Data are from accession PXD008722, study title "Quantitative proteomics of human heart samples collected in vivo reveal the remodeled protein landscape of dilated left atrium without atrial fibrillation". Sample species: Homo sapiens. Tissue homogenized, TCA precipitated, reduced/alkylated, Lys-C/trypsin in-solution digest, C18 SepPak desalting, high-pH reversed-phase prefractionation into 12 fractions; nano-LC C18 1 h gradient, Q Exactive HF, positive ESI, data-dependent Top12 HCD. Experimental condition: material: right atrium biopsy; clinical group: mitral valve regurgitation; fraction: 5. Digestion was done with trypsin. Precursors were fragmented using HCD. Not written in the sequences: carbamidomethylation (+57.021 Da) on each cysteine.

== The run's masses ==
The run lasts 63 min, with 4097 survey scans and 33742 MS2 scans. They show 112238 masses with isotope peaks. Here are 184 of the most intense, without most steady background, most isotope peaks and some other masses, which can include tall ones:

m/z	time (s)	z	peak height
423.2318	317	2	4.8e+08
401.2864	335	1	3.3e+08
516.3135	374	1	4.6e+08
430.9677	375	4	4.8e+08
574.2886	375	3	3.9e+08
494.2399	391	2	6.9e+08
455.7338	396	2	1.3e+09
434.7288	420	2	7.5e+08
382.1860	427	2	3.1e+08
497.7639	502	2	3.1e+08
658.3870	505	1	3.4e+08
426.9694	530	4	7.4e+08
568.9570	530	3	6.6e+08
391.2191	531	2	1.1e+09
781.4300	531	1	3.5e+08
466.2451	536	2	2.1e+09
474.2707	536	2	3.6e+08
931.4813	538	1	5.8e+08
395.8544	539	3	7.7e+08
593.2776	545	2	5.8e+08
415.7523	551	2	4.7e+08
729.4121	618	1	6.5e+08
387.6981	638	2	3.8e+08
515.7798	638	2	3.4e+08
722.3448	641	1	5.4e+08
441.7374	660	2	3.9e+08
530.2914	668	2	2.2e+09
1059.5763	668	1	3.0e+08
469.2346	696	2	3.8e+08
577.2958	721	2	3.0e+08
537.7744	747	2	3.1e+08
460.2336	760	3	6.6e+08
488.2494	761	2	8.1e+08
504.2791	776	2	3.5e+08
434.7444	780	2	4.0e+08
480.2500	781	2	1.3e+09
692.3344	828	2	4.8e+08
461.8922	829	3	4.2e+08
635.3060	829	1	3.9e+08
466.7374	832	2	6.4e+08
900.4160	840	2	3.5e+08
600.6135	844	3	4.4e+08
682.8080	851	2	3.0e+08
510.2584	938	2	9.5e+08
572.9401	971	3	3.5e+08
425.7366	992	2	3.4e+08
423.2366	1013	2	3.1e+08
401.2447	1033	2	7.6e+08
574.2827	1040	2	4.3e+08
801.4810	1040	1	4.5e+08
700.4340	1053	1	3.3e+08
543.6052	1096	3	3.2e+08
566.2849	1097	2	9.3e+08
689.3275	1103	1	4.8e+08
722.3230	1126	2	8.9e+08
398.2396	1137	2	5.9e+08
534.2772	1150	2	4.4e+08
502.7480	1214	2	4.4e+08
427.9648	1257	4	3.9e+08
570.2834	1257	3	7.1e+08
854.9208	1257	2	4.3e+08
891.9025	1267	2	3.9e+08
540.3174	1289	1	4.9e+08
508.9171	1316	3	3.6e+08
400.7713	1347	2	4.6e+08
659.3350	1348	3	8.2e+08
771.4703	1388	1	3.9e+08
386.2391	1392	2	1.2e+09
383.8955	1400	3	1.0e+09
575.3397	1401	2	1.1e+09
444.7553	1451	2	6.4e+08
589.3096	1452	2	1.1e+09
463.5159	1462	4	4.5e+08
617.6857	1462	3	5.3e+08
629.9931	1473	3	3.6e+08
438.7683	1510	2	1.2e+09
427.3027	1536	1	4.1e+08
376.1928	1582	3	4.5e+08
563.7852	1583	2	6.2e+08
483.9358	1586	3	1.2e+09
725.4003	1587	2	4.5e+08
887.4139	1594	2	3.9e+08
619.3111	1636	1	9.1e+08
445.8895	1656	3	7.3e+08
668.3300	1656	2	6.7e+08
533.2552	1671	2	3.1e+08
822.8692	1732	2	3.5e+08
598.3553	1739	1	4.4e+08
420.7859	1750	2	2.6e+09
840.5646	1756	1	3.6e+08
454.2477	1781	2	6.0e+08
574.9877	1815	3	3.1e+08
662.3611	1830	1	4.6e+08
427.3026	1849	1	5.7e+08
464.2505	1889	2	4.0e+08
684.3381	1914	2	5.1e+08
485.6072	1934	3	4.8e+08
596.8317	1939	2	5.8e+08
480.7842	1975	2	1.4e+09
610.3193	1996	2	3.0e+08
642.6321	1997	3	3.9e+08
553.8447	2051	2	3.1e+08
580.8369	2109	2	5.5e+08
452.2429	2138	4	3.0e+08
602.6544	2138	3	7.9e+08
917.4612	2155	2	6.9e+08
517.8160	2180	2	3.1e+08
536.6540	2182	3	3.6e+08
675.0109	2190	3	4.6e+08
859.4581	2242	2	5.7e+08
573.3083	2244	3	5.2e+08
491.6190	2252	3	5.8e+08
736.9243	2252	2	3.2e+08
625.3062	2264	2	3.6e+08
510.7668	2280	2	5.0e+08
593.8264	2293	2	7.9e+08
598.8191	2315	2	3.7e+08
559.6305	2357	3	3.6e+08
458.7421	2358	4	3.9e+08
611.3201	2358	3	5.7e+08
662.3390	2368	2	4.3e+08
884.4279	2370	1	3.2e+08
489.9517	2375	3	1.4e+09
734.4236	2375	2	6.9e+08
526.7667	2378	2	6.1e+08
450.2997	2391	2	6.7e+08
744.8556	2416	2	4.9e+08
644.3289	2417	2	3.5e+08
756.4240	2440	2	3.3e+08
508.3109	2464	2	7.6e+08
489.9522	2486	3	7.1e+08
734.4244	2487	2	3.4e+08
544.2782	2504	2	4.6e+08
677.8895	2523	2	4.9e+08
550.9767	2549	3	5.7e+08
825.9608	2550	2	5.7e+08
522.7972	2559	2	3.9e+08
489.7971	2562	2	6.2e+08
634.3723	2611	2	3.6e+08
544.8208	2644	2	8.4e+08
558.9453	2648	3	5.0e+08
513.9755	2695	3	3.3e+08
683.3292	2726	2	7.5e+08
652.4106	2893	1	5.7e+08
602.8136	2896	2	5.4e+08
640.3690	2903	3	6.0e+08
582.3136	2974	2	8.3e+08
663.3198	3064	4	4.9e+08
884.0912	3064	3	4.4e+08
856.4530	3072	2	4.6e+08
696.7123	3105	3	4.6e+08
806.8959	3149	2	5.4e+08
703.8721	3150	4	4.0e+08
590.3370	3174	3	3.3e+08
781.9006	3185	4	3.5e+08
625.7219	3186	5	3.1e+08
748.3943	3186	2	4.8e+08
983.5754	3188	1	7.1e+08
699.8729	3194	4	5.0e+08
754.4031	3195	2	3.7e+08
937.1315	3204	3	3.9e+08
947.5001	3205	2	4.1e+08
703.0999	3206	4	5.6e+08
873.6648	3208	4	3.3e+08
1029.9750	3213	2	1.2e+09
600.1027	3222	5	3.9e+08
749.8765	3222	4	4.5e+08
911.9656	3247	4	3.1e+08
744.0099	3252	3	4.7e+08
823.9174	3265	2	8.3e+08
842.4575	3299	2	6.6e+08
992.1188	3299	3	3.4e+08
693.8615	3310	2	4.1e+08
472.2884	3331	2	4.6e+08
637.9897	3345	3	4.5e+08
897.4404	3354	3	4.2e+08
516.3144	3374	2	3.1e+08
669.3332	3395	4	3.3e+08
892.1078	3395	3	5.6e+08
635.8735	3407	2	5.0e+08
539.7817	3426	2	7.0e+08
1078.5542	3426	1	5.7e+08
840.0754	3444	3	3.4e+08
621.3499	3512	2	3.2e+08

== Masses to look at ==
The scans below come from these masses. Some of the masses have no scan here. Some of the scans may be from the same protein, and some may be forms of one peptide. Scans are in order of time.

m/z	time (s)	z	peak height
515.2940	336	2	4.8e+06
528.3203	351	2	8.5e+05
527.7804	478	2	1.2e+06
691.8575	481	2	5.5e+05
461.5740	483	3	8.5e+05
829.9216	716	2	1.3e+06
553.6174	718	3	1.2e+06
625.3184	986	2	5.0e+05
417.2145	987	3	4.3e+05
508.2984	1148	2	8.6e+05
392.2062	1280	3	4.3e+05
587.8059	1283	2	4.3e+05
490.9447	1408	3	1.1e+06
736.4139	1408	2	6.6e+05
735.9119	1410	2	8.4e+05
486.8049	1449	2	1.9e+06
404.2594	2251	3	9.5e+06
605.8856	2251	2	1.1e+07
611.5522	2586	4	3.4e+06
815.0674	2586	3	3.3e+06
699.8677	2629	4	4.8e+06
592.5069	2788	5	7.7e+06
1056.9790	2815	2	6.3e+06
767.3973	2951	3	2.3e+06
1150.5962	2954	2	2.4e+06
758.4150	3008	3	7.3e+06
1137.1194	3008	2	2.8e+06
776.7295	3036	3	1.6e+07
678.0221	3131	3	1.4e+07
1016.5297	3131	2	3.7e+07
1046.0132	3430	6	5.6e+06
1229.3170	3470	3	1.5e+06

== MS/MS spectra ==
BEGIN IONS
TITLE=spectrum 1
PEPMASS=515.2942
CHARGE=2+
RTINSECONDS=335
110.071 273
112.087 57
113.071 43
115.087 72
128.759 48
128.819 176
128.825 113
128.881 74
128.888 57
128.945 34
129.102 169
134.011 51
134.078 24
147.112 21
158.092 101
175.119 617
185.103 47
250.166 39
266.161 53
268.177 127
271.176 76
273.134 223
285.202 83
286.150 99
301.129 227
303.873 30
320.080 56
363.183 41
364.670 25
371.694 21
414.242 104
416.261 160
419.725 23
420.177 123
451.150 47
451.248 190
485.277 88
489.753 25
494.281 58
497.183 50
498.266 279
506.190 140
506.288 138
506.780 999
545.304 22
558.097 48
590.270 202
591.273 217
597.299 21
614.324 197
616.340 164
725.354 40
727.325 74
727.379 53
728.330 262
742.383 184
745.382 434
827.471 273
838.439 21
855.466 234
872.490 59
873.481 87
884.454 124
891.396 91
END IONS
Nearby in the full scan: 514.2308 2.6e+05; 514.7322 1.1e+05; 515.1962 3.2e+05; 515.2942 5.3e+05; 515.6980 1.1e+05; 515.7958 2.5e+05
Plausible peptides:
#1 KREAEQLR (almost certain, 99%)
Protein: Plasmalemma vesicle-associated protein (PLVAP, Q9BX97)
Peaks accounted for: 112.09 = Imm-R-NH3, 158.09 = y1-NH3, 175.12 = y1, 268.18 = b2-NH3, 271.18 = y2-NH3, 285.20 = b2, 286.15 = int RE, 363.18 = b6-NH3(2+), 371.69 = b6(2+), 414.24 = b3, 416.26 = y3, 419.73 = b7-NH3(2+), 451.25 = y7(2+), 485.28 = b4, 506.29 = prec-H2O(2+), 506.78 = prec-NH3(2+), 545.30 = y4, 597.30 = b5-NH3, 614.32 = b5, 616.34 = y5, 725.35 = b6-NH3, 727.38 = y6-H2O, 742.38 = b6, 745.38 = y6, 827.47 = a7, 838.44 = b7-NH3, 855.47 = b7, 884.45 = y7-NH3

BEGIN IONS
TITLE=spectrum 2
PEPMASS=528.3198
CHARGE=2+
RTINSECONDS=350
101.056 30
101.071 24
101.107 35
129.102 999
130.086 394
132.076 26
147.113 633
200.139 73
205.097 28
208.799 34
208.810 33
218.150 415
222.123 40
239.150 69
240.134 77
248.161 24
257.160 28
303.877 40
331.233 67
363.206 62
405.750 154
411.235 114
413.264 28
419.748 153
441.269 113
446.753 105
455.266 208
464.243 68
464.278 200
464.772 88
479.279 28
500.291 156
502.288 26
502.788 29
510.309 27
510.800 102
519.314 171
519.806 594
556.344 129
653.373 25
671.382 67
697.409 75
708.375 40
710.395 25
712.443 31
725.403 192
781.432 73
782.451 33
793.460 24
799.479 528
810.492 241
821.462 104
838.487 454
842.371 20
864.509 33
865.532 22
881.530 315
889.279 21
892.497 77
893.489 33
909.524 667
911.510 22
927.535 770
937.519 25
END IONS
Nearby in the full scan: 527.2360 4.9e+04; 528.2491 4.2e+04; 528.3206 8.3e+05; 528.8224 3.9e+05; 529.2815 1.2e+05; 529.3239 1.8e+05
Plausible peptides:
#1 KQSRPGALAK (almost certain, 99%)
Protein: cGMP-inhibited 3',5'-cyclic phosphodiesterase 3A (PDE3A, Q14432)
Peaks accounted for: 101.07 = Imm-Q, 101.11 = a1, 129.10 = y1-H2O, 130.09 = y1-NH3, 147.11 = y1, 200.14 = y2-H2O, 218.15 = y2, 239.15 = b2-H2O, 240.13 = b2-NH3, 257.16 = b2, 331.23 = y3, 363.21 = b7(2+), 411.24 = b8-NH3(2+), 419.75 = b8(2+), 446.75 = b9-NH3(2+), 455.27 = b9(2+), 500.29 = b4, 519.31 = prec-H2O(2+), 519.81 = prec-NH3(2+), 556.34 = y6, 697.41 = a7, 708.38 = b7-NH3, 712.44 = y7, 725.40 = b7, 782.45 = y8-NH3, 799.48 = y8, 810.49 = a8, 821.46 = b8-NH3, 838.49 = b8, 881.53 = a9, 892.50 = b9-NH3, 909.52 = b9, 927.54 = y9

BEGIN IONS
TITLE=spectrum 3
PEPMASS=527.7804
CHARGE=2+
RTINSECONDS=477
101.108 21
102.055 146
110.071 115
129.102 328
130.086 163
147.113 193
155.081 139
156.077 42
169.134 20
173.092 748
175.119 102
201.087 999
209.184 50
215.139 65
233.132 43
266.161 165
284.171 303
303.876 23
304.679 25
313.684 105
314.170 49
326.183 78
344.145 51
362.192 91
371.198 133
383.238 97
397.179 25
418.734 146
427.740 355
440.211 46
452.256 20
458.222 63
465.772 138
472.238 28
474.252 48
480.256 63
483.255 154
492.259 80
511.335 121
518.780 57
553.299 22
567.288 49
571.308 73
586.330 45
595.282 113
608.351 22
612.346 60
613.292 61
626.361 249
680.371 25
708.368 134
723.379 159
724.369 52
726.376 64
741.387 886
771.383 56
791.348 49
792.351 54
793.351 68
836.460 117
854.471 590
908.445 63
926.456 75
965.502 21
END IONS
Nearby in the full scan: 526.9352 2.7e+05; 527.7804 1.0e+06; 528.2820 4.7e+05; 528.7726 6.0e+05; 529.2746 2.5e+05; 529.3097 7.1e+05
Plausible peptides:
#1 EALAEKEHK (about even, 50%)
#2 AELAEKEHK (less likely, 35%)
Protein: Regulation of nuclear pre-mRNA domain-containing protein 1A (RPRD1A, Q96P16), if the peptide is right
Peaks accounted for under the best match: 101.11 = Imm-K, 102.06 = a1, 110.07 = Imm-H, 129.10 = y1-H2O, 130.09 = y1-NH3, 147.11 = y1, 173.09 = a2, 201.09 = b2, 266.16 = y2-H2O, 284.17 = y2, 314.17 = b3, 362.19 = y6-H2O(2+), 371.20 = y6(2+), 418.73 = y7-H2O(2+), 427.74 = y7(2+), 458.22 = int AEKE, 723.38 = y6-H2O, 741.39 = y6, 771.38 = b7, 836.46 = y7-H2O, 854.47 = y7, 908.45 = b8

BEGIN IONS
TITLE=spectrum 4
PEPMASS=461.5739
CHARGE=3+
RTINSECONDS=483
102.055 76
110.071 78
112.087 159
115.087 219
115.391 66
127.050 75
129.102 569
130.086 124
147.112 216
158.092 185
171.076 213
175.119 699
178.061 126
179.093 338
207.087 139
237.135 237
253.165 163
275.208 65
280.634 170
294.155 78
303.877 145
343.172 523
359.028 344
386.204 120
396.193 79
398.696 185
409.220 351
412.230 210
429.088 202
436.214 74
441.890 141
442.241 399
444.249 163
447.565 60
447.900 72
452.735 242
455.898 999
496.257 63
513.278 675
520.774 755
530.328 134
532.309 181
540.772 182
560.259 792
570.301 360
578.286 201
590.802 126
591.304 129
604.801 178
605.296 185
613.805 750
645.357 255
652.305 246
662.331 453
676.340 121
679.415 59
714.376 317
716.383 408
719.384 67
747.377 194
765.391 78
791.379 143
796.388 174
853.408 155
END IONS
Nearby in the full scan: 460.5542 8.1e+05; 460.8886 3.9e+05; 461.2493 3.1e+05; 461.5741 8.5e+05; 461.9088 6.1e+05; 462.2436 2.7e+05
Plausible peptides:
#1 RADVAGPRPCQR (almost certain, 99%)
Protein: Smoothelin (SMTN, P53814)
Peaks accounted for: 112.09 = Imm-R-NH3, 158.09 = y1-NH3, 175.12 = y1, 280.63 = y4(2+), 343.17 = b3, 398.70 = y6-NH3(2+), 412.23 = b8(2+), 442.24 = b4, 455.90 = prec-NH3(3+), 513.28 = b5, 520.77 = y9(2+), 540.77 = b10(2+), 560.26 = y4, 570.30 = b6, 578.29 = y10(2+), 604.80 = b11(2+), 605.30 = y11-NH3(2+), 613.81 = y11(2+), 796.39 = y6-NH3, 853.41 = y7-NH3

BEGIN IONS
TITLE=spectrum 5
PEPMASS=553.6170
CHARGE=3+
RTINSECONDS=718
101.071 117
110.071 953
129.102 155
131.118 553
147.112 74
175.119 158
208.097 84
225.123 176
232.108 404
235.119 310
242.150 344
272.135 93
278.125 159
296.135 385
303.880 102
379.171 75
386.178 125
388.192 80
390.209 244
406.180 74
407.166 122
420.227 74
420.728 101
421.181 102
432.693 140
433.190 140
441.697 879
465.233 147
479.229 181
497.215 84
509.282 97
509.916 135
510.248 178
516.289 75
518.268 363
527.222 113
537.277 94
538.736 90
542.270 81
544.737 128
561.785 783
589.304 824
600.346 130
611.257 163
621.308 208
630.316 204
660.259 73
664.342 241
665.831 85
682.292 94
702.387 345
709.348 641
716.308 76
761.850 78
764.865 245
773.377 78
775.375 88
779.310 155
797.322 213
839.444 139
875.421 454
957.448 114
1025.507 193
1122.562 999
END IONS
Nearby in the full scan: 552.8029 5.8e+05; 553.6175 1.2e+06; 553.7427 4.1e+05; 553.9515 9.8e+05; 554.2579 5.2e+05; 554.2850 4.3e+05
Plausible peptides:
#1 LQSAHPGEHLAQGASR (almost certain, 99%)
Protein: Macrophage receptor MARCO (MARCO, Q9UEW3)
Peaks accounted for: 101.07 = Imm-Q, 110.07 = Imm-H, 175.12 = y1, 225.12 = b2-NH3, 235.12 = int HP, 242.15 = b2, 278.13 = int SAH-H2O, 296.14 = int SAH, 390.21 = y4, 420.23 = y8(2+), 421.18 = int HPGE, 479.23 = b9(2+), 509.28 = a5, 518.27 = y5, 537.28 = b5, 561.79 = y11(2+), 589.30 = y6, 621.31 = y12-H2O(2+), 630.32 = y12(2+), 665.83 = y13(2+), 702.39 = y7, 709.35 = y14(2+), 764.87 = y15-NH3(2+), 773.38 = y15(2+), 839.44 = y8, 957.45 = b9, 1025.51 = y10, 1122.56 = y11

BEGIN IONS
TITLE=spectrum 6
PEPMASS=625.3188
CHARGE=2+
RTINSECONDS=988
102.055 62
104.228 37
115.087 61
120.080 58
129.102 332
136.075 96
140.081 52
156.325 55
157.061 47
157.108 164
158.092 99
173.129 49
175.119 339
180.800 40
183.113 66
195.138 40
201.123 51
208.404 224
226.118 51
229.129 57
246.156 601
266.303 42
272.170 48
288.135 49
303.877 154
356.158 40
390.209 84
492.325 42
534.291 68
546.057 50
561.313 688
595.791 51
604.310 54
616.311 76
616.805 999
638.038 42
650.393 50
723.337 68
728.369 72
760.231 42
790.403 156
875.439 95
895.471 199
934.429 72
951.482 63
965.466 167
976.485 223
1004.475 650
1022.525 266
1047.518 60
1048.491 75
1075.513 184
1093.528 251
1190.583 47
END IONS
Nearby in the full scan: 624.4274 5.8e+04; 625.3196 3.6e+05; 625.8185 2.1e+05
Plausible peptides:
#1 RQLESGGFEAR (almost certain, 99%)
Protein: Exocyst complex component 8 (EXOC8, Q8IYI6)
Peaks accounted for: 102.06 = Imm-E, 120.08 = Imm-F, 157.11 = y1-H2O, 158.09 = y1-NH3, 175.12 = y1, 229.13 = y2-NH3, 246.16 = y2, 616.31 = prec-H2O(2+), 616.81 = prec-NH3(2+), 723.34 = y7, 728.37 = b7, 875.44 = b8, 965.47 = y9, 976.49 = a9, 1004.48 = b9, 1047.52 = a10, 1075.51 = b10, 1093.53 = y10

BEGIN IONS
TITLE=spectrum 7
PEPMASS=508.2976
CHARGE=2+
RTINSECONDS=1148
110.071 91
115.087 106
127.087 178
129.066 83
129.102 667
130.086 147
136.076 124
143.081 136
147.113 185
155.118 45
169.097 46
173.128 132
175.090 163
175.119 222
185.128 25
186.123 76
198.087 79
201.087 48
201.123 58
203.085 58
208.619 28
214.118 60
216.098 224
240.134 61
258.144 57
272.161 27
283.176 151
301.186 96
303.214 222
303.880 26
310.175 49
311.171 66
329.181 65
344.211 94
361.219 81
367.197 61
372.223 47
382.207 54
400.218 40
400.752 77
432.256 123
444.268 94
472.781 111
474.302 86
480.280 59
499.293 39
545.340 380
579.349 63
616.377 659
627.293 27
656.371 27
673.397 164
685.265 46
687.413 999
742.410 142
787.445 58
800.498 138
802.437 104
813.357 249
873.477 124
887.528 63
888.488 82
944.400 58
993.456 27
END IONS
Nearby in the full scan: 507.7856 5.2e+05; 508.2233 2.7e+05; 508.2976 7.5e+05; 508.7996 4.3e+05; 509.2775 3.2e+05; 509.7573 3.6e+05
Plausible peptides:
#1 AGSLAALEKR (almost certain, 99%)
Protein: Smoothelin (SMTN, P53814)
Peaks accounted for: 115.09 = int AA-CO, 129.07 = b2, 143.08 = int AA, 173.13 = int SL-CO, 175.12 = y1, 185.13 = int LA, 198.09 = b3-H2O, 201.12 = int SL, 216.10 = b3, 240.13 = int EK-H2O, 258.14 = int EK, 272.16 = int SLA, 301.19 = a4, 303.21 = y2, 311.17 = b4-H2O, 329.18 = b4, 344.21 = y6(2+), 372.22 = a5, 382.21 = b5-H2O, 400.22 = b5, 400.75 = y7(2+), 432.26 = y3, 444.27 = y8(2+), 472.78 = y9(2+), 499.29 = prec-H2O(2+), 545.34 = y4, 616.38 = y5, 687.41 = y6, 800.50 = y7, 887.53 = y8
Probable co-eluting peptide: SGKYVLGYK (2+), giving 147.11 = y1, 310.18 = y2, 367.20 = y3, 480.28 = y4, 579.35 = y5, 742.41 = y6

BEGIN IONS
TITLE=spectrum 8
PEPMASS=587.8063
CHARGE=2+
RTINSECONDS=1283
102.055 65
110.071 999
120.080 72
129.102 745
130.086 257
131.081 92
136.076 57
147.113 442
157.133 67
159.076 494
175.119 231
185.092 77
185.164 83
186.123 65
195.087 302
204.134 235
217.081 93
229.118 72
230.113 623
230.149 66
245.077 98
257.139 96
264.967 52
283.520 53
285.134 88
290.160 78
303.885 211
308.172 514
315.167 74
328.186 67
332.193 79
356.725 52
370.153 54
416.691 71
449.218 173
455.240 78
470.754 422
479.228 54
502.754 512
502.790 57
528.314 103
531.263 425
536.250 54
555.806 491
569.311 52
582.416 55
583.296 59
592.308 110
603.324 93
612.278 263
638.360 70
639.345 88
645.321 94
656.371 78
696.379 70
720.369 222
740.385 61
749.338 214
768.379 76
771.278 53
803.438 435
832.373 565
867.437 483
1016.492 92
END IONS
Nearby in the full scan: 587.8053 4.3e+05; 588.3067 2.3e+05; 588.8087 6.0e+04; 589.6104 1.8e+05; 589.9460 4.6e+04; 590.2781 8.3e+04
Plausible peptides:
#1 IGHFQLM(ox)QGK (almost certain, 99%)
Protein: Isovaleryl-CoA dehydrogenase, mitochondrial (IVD, P26440)
Peaks accounted for: 110.07 = Imm-H, 120.08 = Imm-F, 129.10 = y1-H2O, 130.09 = y1-NH3, 147.11 = y1, 186.12 = y2-H2O, 204.13 = y2, 290.16 = b3-H2O, 308.17 = b3, 315.17 = y3-NH3, 332.19 = y3, 455.24 = b4, 470.75 = y8-CH4SO(2+), 479.23 = y4, 502.75 = y8(2+), 528.31 = y5-CH4SO, 531.26 = y9(2+), 536.25 = int FQLM(ox), 555.81 = prec-CH4SO(2+), 583.30 = b5, 592.31 = y5, 656.37 = y6-CH4SO, 696.38 = b6, 720.37 = y6, 803.44 = y7-CH4SO, 867.44 = y7

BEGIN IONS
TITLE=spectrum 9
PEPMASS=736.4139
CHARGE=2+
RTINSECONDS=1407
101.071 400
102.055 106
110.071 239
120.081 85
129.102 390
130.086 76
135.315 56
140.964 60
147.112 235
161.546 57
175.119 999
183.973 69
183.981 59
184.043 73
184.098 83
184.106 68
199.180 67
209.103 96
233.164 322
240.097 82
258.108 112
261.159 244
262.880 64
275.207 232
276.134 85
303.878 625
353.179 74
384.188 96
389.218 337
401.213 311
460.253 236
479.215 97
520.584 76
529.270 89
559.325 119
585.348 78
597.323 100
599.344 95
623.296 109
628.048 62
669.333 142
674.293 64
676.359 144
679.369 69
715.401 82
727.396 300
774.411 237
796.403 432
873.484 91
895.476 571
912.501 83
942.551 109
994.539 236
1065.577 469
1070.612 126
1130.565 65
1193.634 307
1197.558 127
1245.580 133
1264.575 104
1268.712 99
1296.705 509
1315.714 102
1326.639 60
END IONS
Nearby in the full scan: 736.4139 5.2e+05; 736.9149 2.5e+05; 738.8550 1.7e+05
Plausible peptides:
#1 IFQAVVQRQPER as its M+1 isotope (almost certain, 99%)
Protein: Long-chain fatty acid transport protein 1 (SLC27A1, Q6PCB7)
Peaks accounted for: 101.07 = Imm-Q, 102.06 = Imm-E, 120.08 = Imm-F, 175.12 = y1, 233.16 = a2, 261.16 = b2, 276.13 = int FQ, 384.19 = y3-NH3, 389.22 = b3, 401.21 = y3, 460.25 = b4, 529.27 = y4, 559.33 = b5, 597.32 = y10-NH3(2+), 679.37 = y11(2+), 727.40 = prec-NH3(2+), 796.40 = y6-NH3, 895.48 = y7-NH3, 912.50 = y7, 942.55 = b8, 994.54 = y8-NH3, 1065.58 = y9-NH3, 1070.61 = b9, 1193.63 = y10-NH3, 1268.71 = a11, 1296.71 = b11

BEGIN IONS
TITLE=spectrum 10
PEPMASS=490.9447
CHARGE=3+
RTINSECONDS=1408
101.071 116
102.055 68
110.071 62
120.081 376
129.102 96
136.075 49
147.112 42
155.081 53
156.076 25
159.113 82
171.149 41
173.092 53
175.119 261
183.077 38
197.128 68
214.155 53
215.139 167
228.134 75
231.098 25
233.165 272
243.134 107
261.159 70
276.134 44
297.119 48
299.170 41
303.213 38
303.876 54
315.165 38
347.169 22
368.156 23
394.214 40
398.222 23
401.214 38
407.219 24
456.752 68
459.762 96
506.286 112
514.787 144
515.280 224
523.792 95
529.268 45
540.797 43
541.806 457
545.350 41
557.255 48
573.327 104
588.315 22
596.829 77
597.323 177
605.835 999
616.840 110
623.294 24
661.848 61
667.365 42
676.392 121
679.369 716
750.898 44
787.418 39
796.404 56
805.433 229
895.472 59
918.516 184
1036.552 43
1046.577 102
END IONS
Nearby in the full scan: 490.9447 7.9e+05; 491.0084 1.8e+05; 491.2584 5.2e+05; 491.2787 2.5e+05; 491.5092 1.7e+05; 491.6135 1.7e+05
Plausible peptides:
#1 IFQAVVQRQPER (almost certain, 99%)
Protein: Long-chain fatty acid transport protein 1 (SLC27A1, Q6PCB7)
Peaks accounted for: 101.07 = Imm-Q, 102.06 = Imm-E, 120.08 = Imm-F, 175.12 = y1, 228.13 = int VQ, 233.17 = a2, 261.16 = b2, 276.13 = int FQ, 299.17 = int QAV, 347.17 = int FQA, 401.21 = y3, 407.22 = y6(2+), 456.75 = y7(2+), 506.29 = y8(2+), 529.27 = y4, 541.81 = y9(2+), 596.83 = y10-H2O(2+), 597.32 = y10-NH3(2+), 605.84 = y10(2+), 667.37 = y5-H2O, 679.37 = y11(2+), 796.40 = y6-NH3, 895.47 = y7-NH3
Probable co-eluting peptide: LEEAGGATSVQIEMNKKR (4+), giving 243.13 = b2, 303.21 = y2, 545.35 = y4, 557.26 = b6, 676.39 = y5, 805.43 = y6, 918.52 = y7, 1046.58 = y8

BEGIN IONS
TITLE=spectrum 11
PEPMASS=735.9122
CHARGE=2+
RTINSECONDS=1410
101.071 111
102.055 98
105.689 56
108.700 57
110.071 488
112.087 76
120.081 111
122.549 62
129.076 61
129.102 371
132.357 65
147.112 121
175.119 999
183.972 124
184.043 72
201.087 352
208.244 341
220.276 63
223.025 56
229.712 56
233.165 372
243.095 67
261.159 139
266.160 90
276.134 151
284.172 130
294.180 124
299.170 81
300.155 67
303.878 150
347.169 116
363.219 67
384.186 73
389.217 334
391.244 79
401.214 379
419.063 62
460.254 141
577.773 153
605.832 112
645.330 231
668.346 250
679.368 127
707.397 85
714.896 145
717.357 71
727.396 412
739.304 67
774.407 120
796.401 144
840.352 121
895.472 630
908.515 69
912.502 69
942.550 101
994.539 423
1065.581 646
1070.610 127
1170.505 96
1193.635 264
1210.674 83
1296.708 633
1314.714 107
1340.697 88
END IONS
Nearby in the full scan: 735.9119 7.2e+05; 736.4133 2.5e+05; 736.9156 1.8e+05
Same neutral mass as scan 10, in a different charge state and at about the same time. The peaks in common include scan 10's b2, y1, y3, y10(2+) and y11(2+).
Plausible peptides:
#1 IFQAVVQRQPER (almost certain, 99%)
Protein: Long-chain fatty acid transport protein 1 (SLC27A1, Q6PCB7)
Peaks accounted for: 101.07 = Imm-Q, 102.06 = Imm-E, 112.09 = Imm-R-NH3, 120.08 = Imm-F, 175.12 = y1, 233.17 = a2, 261.16 = b2, 276.13 = int FQ, 299.17 = int QAV, 347.17 = int FQA, 384.19 = y3-NH3, 389.22 = b3, 401.21 = y3, 460.25 = b4, 605.83 = y10(2+), 668.35 = y5-NH3, 679.37 = y11(2+), 727.40 = prec-NH3(2+), 796.40 = y6-NH3, 895.47 = y7-NH3, 912.50 = y7, 942.55 = b8, 994.54 = y8-NH3, 1065.58 = y9-NH3, 1070.61 = b9, 1193.64 = y10-NH3, 1210.67 = y10, 1296.71 = b11, 1340.70 = y11-NH3

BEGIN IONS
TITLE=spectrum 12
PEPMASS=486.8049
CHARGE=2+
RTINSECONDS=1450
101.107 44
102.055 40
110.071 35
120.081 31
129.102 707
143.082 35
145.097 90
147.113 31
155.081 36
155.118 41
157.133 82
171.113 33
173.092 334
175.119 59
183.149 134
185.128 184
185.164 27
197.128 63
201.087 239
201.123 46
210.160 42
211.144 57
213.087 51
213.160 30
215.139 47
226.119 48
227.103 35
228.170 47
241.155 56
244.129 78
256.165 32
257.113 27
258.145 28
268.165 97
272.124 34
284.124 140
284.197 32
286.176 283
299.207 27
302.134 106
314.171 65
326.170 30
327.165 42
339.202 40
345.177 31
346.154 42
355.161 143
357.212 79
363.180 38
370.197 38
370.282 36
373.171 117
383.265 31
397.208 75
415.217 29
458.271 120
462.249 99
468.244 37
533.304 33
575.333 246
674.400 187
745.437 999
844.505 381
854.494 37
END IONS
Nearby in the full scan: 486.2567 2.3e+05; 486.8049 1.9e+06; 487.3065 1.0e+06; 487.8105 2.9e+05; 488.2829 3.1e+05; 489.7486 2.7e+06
Plausible peptides:
#1 KVAVLVMGR (almost certain, 99%)
Protein: GDH/6PGL endoplasmic bifunctional protein (H6PD, O95479)
Peaks accounted for: 101.11 = a1, 175.12 = y1, 210.16 = b2-H2O, 211.14 = b2-NH3, 228.17 = b2, 284.20 = int AVL, 299.21 = b3, 346.15 = y3-NH3, 363.18 = y3, 383.27 = int VAVL, 462.25 = y4, 575.33 = y5, 674.40 = y6, 745.44 = y7, 844.51 = y8

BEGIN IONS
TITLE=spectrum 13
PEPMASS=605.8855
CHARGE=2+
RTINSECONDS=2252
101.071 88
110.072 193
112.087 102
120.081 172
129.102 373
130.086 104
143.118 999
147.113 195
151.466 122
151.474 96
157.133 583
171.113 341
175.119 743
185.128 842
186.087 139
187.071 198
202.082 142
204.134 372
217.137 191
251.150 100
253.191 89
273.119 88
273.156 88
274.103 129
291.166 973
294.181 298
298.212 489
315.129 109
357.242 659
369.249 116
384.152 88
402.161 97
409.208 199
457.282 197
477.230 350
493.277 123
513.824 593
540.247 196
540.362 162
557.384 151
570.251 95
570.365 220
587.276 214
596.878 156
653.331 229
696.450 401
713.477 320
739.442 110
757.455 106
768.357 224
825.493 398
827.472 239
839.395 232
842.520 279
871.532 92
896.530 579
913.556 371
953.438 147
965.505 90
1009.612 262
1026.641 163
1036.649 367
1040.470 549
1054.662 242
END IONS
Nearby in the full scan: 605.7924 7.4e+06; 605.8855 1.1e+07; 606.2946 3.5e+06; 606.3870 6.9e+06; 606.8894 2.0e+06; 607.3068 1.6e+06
Plausible peptides:
#1 ALLAEGVILRR (almost certain, 99%)
Protein: Small ribosomal subunit protein mS23 (MRPS23, Q9Y3D9)
Peaks accounted for: 112.09 = Imm-R-NH3, 157.13 = a2, 175.12 = y1, 185.13 = b2, 187.07 = int EG, 298.21 = b3, 357.24 = y6(2+), 369.25 = b4, 457.28 = y8(2+), 513.82 = y9(2+), 540.36 = y4-NH3, 557.38 = y4, 570.37 = y10(2+), 596.88 = prec-H2O(2+), 696.45 = y6-NH3, 713.48 = y6, 825.49 = y7-NH3, 842.52 = y7, 896.53 = y8-NH3, 913.56 = y8, 1009.61 = y9-NH3, 1026.64 = y9, 1036.65 = b10

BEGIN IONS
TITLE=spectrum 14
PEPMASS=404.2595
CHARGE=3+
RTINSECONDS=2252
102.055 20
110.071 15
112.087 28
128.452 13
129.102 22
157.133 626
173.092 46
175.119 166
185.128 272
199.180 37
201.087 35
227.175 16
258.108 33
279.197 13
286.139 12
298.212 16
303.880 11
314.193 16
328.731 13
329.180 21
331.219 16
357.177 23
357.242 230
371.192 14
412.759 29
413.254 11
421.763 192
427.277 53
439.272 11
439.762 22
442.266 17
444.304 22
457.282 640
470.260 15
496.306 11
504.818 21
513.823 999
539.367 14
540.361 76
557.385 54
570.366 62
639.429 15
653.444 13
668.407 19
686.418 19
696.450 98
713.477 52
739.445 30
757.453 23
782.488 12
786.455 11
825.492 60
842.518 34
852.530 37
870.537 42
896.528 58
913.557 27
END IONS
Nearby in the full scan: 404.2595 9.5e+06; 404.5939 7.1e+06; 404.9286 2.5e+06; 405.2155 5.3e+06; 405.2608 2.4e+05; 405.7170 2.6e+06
The same neutral mass as scan 13, in a different charge state and at about the same time. Recurring here: that scan's y4, y6, y6(2+), y7, y8, y8(2+), y9(2+) and y10(2+).
Plausible peptides:
#1 ALLAEGVILRR (almost certain, 99%)
Protein: Small ribosomal subunit protein mS23 (MRPS23, Q9Y3D9)
Peaks accounted for: 102.06 = Imm-E, 112.09 = Imm-R-NH3, 157.13 = a2, 173.09 = int AE-CO, 175.12 = y1, 185.13 = b2, 199.18 = int LL-CO, 201.09 = int AE, 227.18 = int LL, 258.11 = int AEG, 279.20 = y4(2+), 286.14 = int EGV, 298.21 = b3, 314.19 = y2-NH3, 328.73 = y5(2+), 331.22 = y2, 357.18 = int AEGV, 357.24 = y6(2+), 371.19 = int LAEG, 412.76 = y7-H2O(2+), 413.25 = y7-NH3(2+), 421.76 = y7(2+), 427.28 = y3-NH3, 444.30 = y3, 457.28 = y8(2+), 504.82 = y9-H2O(2+), 513.82 = y9(2+), 540.36 = y4-NH3, 557.39 = y4, 570.37 = y10(2+), 639.43 = y5-NH3, 696.45 = y6-NH3, 713.48 = y6, 825.49 = y7-NH3, 842.52 = y7, 896.53 = y8-NH3, 913.56 = y8

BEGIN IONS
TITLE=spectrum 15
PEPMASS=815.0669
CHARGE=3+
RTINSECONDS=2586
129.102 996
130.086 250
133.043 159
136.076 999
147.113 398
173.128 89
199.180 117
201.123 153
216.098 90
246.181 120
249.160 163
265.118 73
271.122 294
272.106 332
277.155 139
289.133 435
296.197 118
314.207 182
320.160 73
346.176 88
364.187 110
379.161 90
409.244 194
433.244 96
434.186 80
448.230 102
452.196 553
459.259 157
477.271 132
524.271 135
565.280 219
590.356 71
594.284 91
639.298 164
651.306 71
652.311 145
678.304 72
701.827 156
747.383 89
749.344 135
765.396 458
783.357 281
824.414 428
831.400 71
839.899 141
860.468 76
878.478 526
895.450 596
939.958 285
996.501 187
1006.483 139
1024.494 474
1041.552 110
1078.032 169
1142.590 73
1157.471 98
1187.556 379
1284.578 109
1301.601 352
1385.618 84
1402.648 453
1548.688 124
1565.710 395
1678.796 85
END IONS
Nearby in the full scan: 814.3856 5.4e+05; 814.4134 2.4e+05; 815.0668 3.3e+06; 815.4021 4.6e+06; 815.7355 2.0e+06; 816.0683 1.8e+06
Plausible peptides:
#1 CKYISLIYTNYEAGKDDYVK (almost certain, 99%)
Protein: Glutathione S-transferase P (GSTP1, P09211)
Peaks accounted for: 129.10 = y1-H2O, 130.09 = y1-NH3, 133.04 = a1, 136.08 = Imm-Y, 147.11 = y1, 173.13 = int IS-CO, 201.12 = int IS, 216.10 = int TN, 246.18 = y2, 249.16 = int YI-CO, 265.12 = int YT, 271.12 = b2-H2O, 272.11 = b2-NH3, 277.16 = int YI, 289.13 = b2, 296.20 = int ISL-H2O, 314.21 = int ISL, 346.18 = int YIS-H2O, 364.19 = int YIS, 379.16 = int YTN, 409.24 = y3, 434.19 = b3-H2O, 448.23 = y8(2+), 452.20 = b3, 477.27 = int YISL, 524.27 = y4, 565.28 = b4, 594.28 = y10(2+), 639.30 = y5, 651.31 = y11(2+), 652.31 = b5, 701.83 = y12(2+), 747.38 = b6-H2O, 765.40 = b6, 783.36 = y13(2+), 824.41 = y7, 839.90 = y14(2+), 860.47 = b7-H2O, 878.48 = b7, 895.45 = y8, 939.96 = y16(2+), 996.50 = y17(2+), 1006.48 = y9-H2O, 1024.49 = y9, 1078.03 = y18(2+), 1142.59 = b9, 1187.56 = y10, 1284.58 = y11-NH3, 1301.60 = y11, 1385.62 = y12-NH3, 1402.65 = y12, 1548.69 = y13-NH3, 1565.71 = y13, 1678.80 = y14

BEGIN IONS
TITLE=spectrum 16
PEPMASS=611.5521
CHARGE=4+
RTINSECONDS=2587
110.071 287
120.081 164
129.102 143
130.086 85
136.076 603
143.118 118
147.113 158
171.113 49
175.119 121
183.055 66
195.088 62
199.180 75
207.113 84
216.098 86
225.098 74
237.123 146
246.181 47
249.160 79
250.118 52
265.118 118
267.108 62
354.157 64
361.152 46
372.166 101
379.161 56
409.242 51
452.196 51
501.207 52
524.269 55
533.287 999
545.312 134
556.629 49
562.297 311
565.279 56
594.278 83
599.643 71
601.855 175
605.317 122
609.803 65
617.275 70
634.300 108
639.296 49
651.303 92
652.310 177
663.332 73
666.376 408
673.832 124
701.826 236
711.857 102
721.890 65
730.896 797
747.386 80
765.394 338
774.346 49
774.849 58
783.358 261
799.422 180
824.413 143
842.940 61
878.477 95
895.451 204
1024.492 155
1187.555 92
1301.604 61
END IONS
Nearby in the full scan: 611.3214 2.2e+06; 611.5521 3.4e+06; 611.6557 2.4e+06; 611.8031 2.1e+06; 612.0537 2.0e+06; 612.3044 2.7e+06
The same neutral mass as scan 15, in a different charge state and at about the same time. Recurring here: scan 15's y8, y9, y10, y10(2+), y11, y11(2+), y12(2+) and y13(2+).
Plausible peptides:
#1 CKYISLIYTNYEAGKDDYVK (almost certain, 99%)
Protein: Glutathione S-transferase P (GSTP1, P09211)
Peaks accounted for: 129.10 = y1-H2O, 130.09 = y1-NH3, 136.08 = Imm-Y, 147.11 = y1, 246.18 = y2, 361.15 = int YTN-H2O, 379.16 = int YTN, 409.24 = y3, 452.20 = b3, 524.27 = y4, 565.28 = b4, 594.28 = y10(2+), 634.30 = b5-H2O, 639.30 = y5, 651.30 = y11(2+), 652.31 = b5, 701.83 = y12(2+), 747.39 = b6-H2O, 765.39 = b6, 774.35 = y13-H2O(2+), 774.85 = y13-NH3(2+), 783.36 = y13(2+), 824.41 = y7, 878.48 = b7, 895.45 = y8, 1024.49 = y9, 1187.56 = y10, 1301.60 = y11

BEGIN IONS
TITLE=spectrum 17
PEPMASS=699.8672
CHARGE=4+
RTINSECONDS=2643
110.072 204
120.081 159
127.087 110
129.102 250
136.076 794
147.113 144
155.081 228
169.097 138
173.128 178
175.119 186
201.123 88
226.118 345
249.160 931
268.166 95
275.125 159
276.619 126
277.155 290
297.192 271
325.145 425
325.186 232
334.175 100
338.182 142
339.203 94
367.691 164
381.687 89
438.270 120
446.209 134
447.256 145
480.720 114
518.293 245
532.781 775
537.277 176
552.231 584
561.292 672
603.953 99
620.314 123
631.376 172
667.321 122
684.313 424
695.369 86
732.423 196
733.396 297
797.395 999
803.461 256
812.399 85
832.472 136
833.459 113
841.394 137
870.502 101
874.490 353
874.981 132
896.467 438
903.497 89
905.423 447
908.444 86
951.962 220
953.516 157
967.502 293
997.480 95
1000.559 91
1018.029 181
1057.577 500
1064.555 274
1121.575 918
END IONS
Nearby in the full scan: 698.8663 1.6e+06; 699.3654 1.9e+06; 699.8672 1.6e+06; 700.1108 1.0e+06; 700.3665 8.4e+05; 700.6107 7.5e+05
Plausible peptides:
#1 HHYNPLESASFRQNQLAATLASNVK (highly likely, 90%)
Protein: Nebulette (NEBL, O76041)
Peaks accounted for: 110.07 = Imm-H, 120.08 = Imm-F, 129.10 = y1-H2O, 136.08 = Imm-Y, 147.11 = y1, 275.13 = b2, 276.62 = b4(2+), 325.15 = b5(2+), 325.19 = int NPL, 381.69 = b6(2+), 446.21 = b7(2+), 447.26 = y4, 480.72 = b8-H2O(2+), 518.29 = y5, 552.23 = b4, 603.95 = b15(3+), 631.38 = y6, 732.42 = y7, 803.46 = y8, 841.39 = b14(2+), 874.49 = y9, 905.42 = b15(2+), 953.52 = y18(2+), 997.48 = b17(2+), 1018.03 = y19(2+)

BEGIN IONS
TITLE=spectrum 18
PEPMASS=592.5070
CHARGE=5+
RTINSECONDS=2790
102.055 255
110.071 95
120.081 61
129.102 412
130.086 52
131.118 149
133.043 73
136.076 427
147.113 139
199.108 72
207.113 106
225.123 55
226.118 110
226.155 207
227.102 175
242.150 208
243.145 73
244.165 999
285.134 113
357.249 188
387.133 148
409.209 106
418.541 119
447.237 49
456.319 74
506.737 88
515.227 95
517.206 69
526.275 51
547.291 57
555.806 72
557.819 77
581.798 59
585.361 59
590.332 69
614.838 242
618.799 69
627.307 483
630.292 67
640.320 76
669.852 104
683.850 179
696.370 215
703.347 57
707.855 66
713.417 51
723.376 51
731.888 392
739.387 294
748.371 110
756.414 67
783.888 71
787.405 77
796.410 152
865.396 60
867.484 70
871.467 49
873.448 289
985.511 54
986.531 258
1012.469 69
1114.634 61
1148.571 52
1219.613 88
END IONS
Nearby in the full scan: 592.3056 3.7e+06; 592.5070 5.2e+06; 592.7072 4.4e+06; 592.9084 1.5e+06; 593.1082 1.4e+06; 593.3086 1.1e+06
Plausible peptides:
#1 LQFHNVKPECLEAYNKICQEVLPK as its M+1 isotope (almost certain, 99%)
Protein: Protein NipSnap homolog 2 (NIPSNAP2, O75323)
Peaks accounted for: 102.06 = Imm-E, 110.07 = Imm-H, 120.08 = Imm-F, 129.10 = y1-H2O, 130.09 = y1-NH3, 133.04 = Imm-C(cam), 136.08 = Imm-Y, 147.11 = y1, 199.11 = int PE-CO, 225.12 = b2-NH3, 226.16 = y2-H2O, 227.10 = int PE, 242.15 = b2, 243.15 = int NK, 244.17 = y2, 285.13 = int FH, 357.25 = y3, 387.13 = int PEC, 418.54 = b10(3+), 456.32 = y4, 515.23 = int KPEC, 517.21 = int CQEV, 526.28 = b4, 547.29 = b9(2+), 557.82 = y9(2+), 585.36 = y5, 614.84 = y10(2+), 618.80 = b10-NH3(2+), 627.31 = b10(2+), 640.32 = b5, 683.85 = b11(2+), 696.37 = y11(2+), 713.42 = y6, 723.38 = y12-NH3(2+), 731.89 = y12(2+), 739.39 = b6, 748.37 = b12(2+), 783.89 = b13(2+), 787.41 = y13-H2O(2+), 796.41 = y13(2+), 867.48 = b7, 873.45 = y7, 986.53 = y8, 1114.63 = y9

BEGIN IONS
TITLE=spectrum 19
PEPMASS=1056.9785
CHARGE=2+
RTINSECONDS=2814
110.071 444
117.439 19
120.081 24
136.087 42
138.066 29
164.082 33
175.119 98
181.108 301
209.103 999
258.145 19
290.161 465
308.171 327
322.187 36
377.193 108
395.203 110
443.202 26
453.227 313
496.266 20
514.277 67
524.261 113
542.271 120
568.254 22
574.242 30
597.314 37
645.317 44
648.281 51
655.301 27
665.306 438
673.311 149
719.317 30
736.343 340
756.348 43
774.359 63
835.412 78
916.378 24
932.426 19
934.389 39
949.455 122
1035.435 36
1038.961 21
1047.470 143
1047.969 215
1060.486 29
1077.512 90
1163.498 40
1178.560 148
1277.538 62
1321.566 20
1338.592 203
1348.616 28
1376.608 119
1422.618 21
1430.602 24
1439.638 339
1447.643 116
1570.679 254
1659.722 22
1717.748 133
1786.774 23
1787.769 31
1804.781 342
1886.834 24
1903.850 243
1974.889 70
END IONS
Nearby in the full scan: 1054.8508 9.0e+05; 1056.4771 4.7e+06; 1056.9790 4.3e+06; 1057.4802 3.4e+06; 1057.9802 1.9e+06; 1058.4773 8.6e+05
Plausible peptides: unidentified

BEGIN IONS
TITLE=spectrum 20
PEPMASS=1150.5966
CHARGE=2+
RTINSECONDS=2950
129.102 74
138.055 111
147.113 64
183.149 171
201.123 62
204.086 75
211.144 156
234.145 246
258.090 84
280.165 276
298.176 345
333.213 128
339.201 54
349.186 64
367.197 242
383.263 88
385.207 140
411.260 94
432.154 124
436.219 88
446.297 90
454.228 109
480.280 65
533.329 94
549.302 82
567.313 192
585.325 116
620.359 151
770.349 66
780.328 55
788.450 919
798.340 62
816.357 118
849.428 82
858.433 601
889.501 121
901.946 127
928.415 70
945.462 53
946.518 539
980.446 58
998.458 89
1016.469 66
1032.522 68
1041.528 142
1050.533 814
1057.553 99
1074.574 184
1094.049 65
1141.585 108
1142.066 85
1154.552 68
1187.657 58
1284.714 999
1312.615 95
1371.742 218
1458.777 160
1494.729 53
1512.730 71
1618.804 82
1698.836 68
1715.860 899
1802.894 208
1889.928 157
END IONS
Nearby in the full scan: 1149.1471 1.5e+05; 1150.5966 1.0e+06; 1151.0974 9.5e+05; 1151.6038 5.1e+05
Plausible peptides:
#1 ISPLSSPCSSPLQGTPASSLVSK (almost certain, 99%)
Protein: cGMP-inhibited 3',5'-cyclic phosphodiesterase 3A (PDE3A, Q14432)
Peaks accounted for: 129.10 = y1-H2O, 147.11 = y1, 183.15 = int PL-CO, 201.12 = b2, 211.14 = int PL, 234.15 = y2, 258.09 = int PC, 280.17 = b3-H2O, 298.18 = b3, 333.21 = y3, 339.20 = int PLQ, 383.26 = a4, 385.21 = int SPLS, 411.26 = b4, 432.15 = int SSPC, 446.30 = y4, 480.28 = b5-H2O, 533.33 = y5, 567.31 = b6-H2O, 585.33 = b6, 620.36 = y6, 788.45 = y8, 849.43 = y17-H2O(2+), 858.43 = y17(2+), 889.50 = y9, 901.95 = y18(2+), 945.46 = y19(2+), 946.52 = y10, 998.46 = b10-H2O, 1016.47 = b10, 1041.53 = y21-H2O(2+), 1050.53 = y21(2+), 1057.55 = y11-NH3, 1074.57 = y11, 1094.05 = y22(2+), 1141.59 = prec-H2O(2+), 1187.66 = y12, 1284.71 = y13, 1371.74 = y14, 1458.78 = y15, 1494.73 = b15-H2O, 1512.73 = b15, 1618.80 = y16, 1698.84 = y17-NH3, 1715.86 = y17, 1802.89 = y18, 1889.93 = y19

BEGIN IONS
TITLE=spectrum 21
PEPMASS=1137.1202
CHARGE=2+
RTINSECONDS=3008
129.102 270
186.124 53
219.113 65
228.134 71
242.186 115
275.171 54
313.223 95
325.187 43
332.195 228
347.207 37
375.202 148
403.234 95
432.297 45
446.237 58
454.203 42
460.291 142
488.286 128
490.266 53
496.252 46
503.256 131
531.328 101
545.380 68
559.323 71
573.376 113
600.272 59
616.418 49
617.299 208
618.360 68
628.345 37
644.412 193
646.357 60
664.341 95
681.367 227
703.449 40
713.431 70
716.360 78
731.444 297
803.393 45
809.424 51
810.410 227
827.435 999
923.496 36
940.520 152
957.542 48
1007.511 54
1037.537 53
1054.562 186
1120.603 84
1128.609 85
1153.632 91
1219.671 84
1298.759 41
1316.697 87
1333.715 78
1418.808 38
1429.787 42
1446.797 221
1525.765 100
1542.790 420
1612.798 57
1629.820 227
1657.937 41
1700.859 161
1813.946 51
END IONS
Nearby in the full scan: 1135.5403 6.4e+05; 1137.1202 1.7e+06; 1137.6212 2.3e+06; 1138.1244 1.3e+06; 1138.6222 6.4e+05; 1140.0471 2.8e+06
Plausible peptides:
#1 LKAFLASPEYVNLPINGNGKQ (almost certain, 99%)
Protein: Glutathione S-transferase P (GSTP1, P09211)
Peaks accounted for: 186.12 = int GK, 219.11 = int AF, 228.13 = int NL, 242.19 = b2, 275.17 = y2, 313.22 = b3, 325.19 = int NLP, 332.20 = y3, 347.21 = int KAF, 403.23 = int AFLA, 432.30 = a4, 446.24 = y4, 460.29 = b4, 490.27 = int YVNL, 496.25 = int PINGN, 503.26 = y5, 545.38 = a5, 573.38 = b5, 600.27 = y6-NH3, 616.42 = a6, 617.30 = y6, 644.41 = b6, 703.45 = a7, 713.43 = b7-H2O, 716.36 = int PEYVNL, 731.44 = b7, 810.41 = y8-NH3, 827.44 = y8, 923.50 = y9-NH3, 940.52 = y9, 957.54 = b9, 1037.54 = y10-NH3, 1054.56 = y10, 1120.60 = b10, 1128.61 = prec-NH3(2+), 1153.63 = y11, 1219.67 = b11, 1316.70 = y12, 1333.72 = b12, 1418.81 = a13, 1446.80 = b13, 1525.77 = y14-NH3, 1542.79 = y14, 1612.80 = y15-NH3, 1629.82 = y15, 1700.86 = y16, 1813.95 = y17

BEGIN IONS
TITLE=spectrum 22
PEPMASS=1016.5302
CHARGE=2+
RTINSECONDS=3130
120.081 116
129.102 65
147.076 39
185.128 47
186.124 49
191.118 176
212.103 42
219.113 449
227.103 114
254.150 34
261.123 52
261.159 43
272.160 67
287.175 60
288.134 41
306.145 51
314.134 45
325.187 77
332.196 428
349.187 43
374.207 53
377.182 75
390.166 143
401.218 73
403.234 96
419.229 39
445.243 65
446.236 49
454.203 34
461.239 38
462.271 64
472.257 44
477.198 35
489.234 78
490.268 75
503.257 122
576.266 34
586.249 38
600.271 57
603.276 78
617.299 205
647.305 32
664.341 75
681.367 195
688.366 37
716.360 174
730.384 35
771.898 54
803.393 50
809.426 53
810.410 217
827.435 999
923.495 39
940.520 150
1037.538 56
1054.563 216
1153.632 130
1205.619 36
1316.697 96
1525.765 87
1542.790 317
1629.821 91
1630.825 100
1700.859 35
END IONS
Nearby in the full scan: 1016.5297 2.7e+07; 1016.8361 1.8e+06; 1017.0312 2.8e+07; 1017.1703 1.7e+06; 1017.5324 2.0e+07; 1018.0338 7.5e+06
Against scan 21, the neutral mass is about 241.18 Da lighter. The peaks in common include that scan's y6, y8, y9, y10, y11, y12, y14 and y15. Moved by the same mass: scan 21's b4 to 219.11 (b2 here), b5 to 332.20 (b3 here), b6 to 403.23 (b4 here), b7 to 490.27 (b5 here), b9 to 716.36 (b7 here).
Plausible peptides:
#1 AFLASPEYVNLPINGNGKQ (almost certain, 99%)
Protein: Glutathione S-transferase P (GSTP1, P09211)
Peaks accounted for: 120.08 = Imm-F, 147.08 = y1, 185.13 = int LA, 186.12 = int GK, 191.12 = a2, 219.11 = b2, 227.10 = int PE, 254.15 = int LAS-H2O, 261.16 = int FL, 272.16 = int LAS, 314.13 = int SPE, 325.19 = int NLP, 332.20 = b3, 377.18 = int YVN, 390.17 = int PEY, 403.23 = b4, 419.23 = int FLAS, 446.24 = y4, 462.27 = a5, 472.26 = b5-H2O, 477.20 = int SPEY, 489.23 = int PEYV, 490.27 = b5, 503.26 = y5, 600.27 = y6-NH3, 603.28 = int PEYVN, 617.30 = y6, 688.37 = a7, 716.36 = b7, 730.38 = y7, 771.90 = y14(2+), 810.41 = y8-NH3, 827.44 = y8, 923.50 = y9-NH3, 940.52 = y9, 1037.54 = y10-NH3, 1054.56 = y10, 1153.63 = y11, 1205.62 = b11, 1316.70 = y12, 1525.77 = y14-NH3, 1542.79 = y14, 1629.82 = y15, 1630.83 = y15+i, 1700.86 = b16

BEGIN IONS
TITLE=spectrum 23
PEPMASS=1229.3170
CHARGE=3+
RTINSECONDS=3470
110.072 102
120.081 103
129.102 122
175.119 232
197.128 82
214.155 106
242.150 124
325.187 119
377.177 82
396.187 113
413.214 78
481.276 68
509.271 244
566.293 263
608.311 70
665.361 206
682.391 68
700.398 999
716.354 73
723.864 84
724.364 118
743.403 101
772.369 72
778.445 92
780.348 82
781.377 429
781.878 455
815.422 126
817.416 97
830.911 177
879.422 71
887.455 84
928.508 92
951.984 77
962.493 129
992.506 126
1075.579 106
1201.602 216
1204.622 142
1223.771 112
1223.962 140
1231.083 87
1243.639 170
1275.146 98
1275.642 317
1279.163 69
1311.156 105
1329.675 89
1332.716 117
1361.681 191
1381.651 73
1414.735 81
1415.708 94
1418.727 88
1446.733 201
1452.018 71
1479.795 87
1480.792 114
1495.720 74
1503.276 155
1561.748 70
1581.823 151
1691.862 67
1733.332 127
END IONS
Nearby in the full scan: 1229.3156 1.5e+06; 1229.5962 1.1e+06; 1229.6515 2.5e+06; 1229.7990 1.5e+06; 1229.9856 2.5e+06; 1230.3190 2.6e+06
Plausible peptides:
#1 QLGNLGVLGITAPVQYGGSGLGYLEHVLVM(ox)EEISR (highly likely, 90%)
Protein: Isovaleryl-CoA dehydrogenase, mitochondrial (IVD, P26440)
Peaks accounted for: 110.07 = Imm-H, 175.12 = y1, 214.16 = a2, 242.15 = b2, 325.19 = int PVQ, 396.19 = b4-NH3, 413.21 = b4, 509.27 = b5-NH3, 566.29 = b6-NH3, 665.36 = b7-NH3, 682.39 = b7, 716.35 = y6-CH4SO, 778.45 = b8-NH3, 780.35 = y6, 815.42 = y7-CH4SO, 817.42 = y13(2+), 879.42 = y7, 928.51 = y8-CH4SO, 992.51 = y8, 1275.15 = y23(2+)

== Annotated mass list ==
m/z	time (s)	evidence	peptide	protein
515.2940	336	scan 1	KREAEQLR	PLVAP
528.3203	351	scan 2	KQSRPGALAK	PDE3A
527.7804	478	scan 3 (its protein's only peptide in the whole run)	EALAEKEHK (only a guess)	RPRD1A, if the peptide is right (rests on one peptide)
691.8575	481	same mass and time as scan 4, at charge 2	RADVAGPRPCQR	SMTN
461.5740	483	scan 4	RADVAGPRPCQR	SMTN
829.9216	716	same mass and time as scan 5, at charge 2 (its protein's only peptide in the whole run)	LQSAHPGEHLAQGASR	MARCO (rests on one peptide)
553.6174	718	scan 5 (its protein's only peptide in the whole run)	LQSAHPGEHLAQGASR	MARCO (rests on one peptide)
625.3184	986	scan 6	RQLESGGFEAR	EXOC8
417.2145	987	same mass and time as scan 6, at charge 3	RQLESGGFEAR	EXOC8
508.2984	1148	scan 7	AGSLAALEKR	SMTN
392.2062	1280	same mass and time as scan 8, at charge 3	IGHFQLM(ox)QGK	IVD
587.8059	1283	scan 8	IGHFQLM(ox)QGK	IVD
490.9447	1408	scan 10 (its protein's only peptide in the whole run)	IFQAVVQRQPER	SLC27A1 (rests on one peptide)
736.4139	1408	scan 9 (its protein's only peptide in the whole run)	IFQAVVQRQPER as its M+1 isotope	SLC27A1 (rests on one peptide)
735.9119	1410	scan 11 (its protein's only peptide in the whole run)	IFQAVVQRQPER	SLC27A1 (rests on one peptide)
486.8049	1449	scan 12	KVAVLVMGR	H6PD
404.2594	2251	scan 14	ALLAEGVILRR	MRPS23
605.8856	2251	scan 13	ALLAEGVILRR	MRPS23
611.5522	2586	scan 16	CKYISLIYTNYEAGKDDYVK	GSTP1
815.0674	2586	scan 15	CKYISLIYTNYEAGKDDYVK	GSTP1
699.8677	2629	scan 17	HHYNPLESASFRQNQLAATLASNVK	NEBL
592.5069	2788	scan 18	LQFHNVKPECLEAYNKICQEVLPK as its M+1 isotope	NIPSNAP2
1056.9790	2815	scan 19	no label	-
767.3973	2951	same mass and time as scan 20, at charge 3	ISPLSSPCSSPLQGTPASSLVSK	PDE3A
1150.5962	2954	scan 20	ISPLSSPCSSPLQGTPASSLVSK	PDE3A
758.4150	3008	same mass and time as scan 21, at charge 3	LKAFLASPEYVNLPINGNGKQ	GSTP1
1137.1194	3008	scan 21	LKAFLASPEYVNLPINGNGKQ	GSTP1
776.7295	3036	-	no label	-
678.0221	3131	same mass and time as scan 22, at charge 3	AFLASPEYVNLPINGNGKQ	GSTP1
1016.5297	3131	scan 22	AFLASPEYVNLPINGNGKQ	GSTP1
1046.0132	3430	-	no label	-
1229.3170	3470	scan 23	QLGNLGVLGITAPVQYGGSGLGYLEHVLVM(ox)EEISR	IVD

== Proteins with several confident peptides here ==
- Scans 2 and 20: 2 peptides of cGMP-inhibited 3',5'-cyclic phosphodiesterase 3A (PDE3A, Q14432). These scans cover residues 509-541 of its 1141 residues.
- Scans 4 and 7: 2 peptides of Smoothelin (SMTN, P53814). These scans cover residues 287-298 and 732-741 of its 917 residues.
- Scans 8 and 23: 2 peptides of Isovaleryl-CoA dehydrogenase, mitochondrial (IVD, P26440). These scans cover residues 86-120 and 319-328 of its 426 residues.
- Scans 15, 16, 21 and 22: 3 peptides of Glutathione S-transferase P (GSTP1, P09211). These scans cover residues 102-121 and 190-210 of its 210 residues.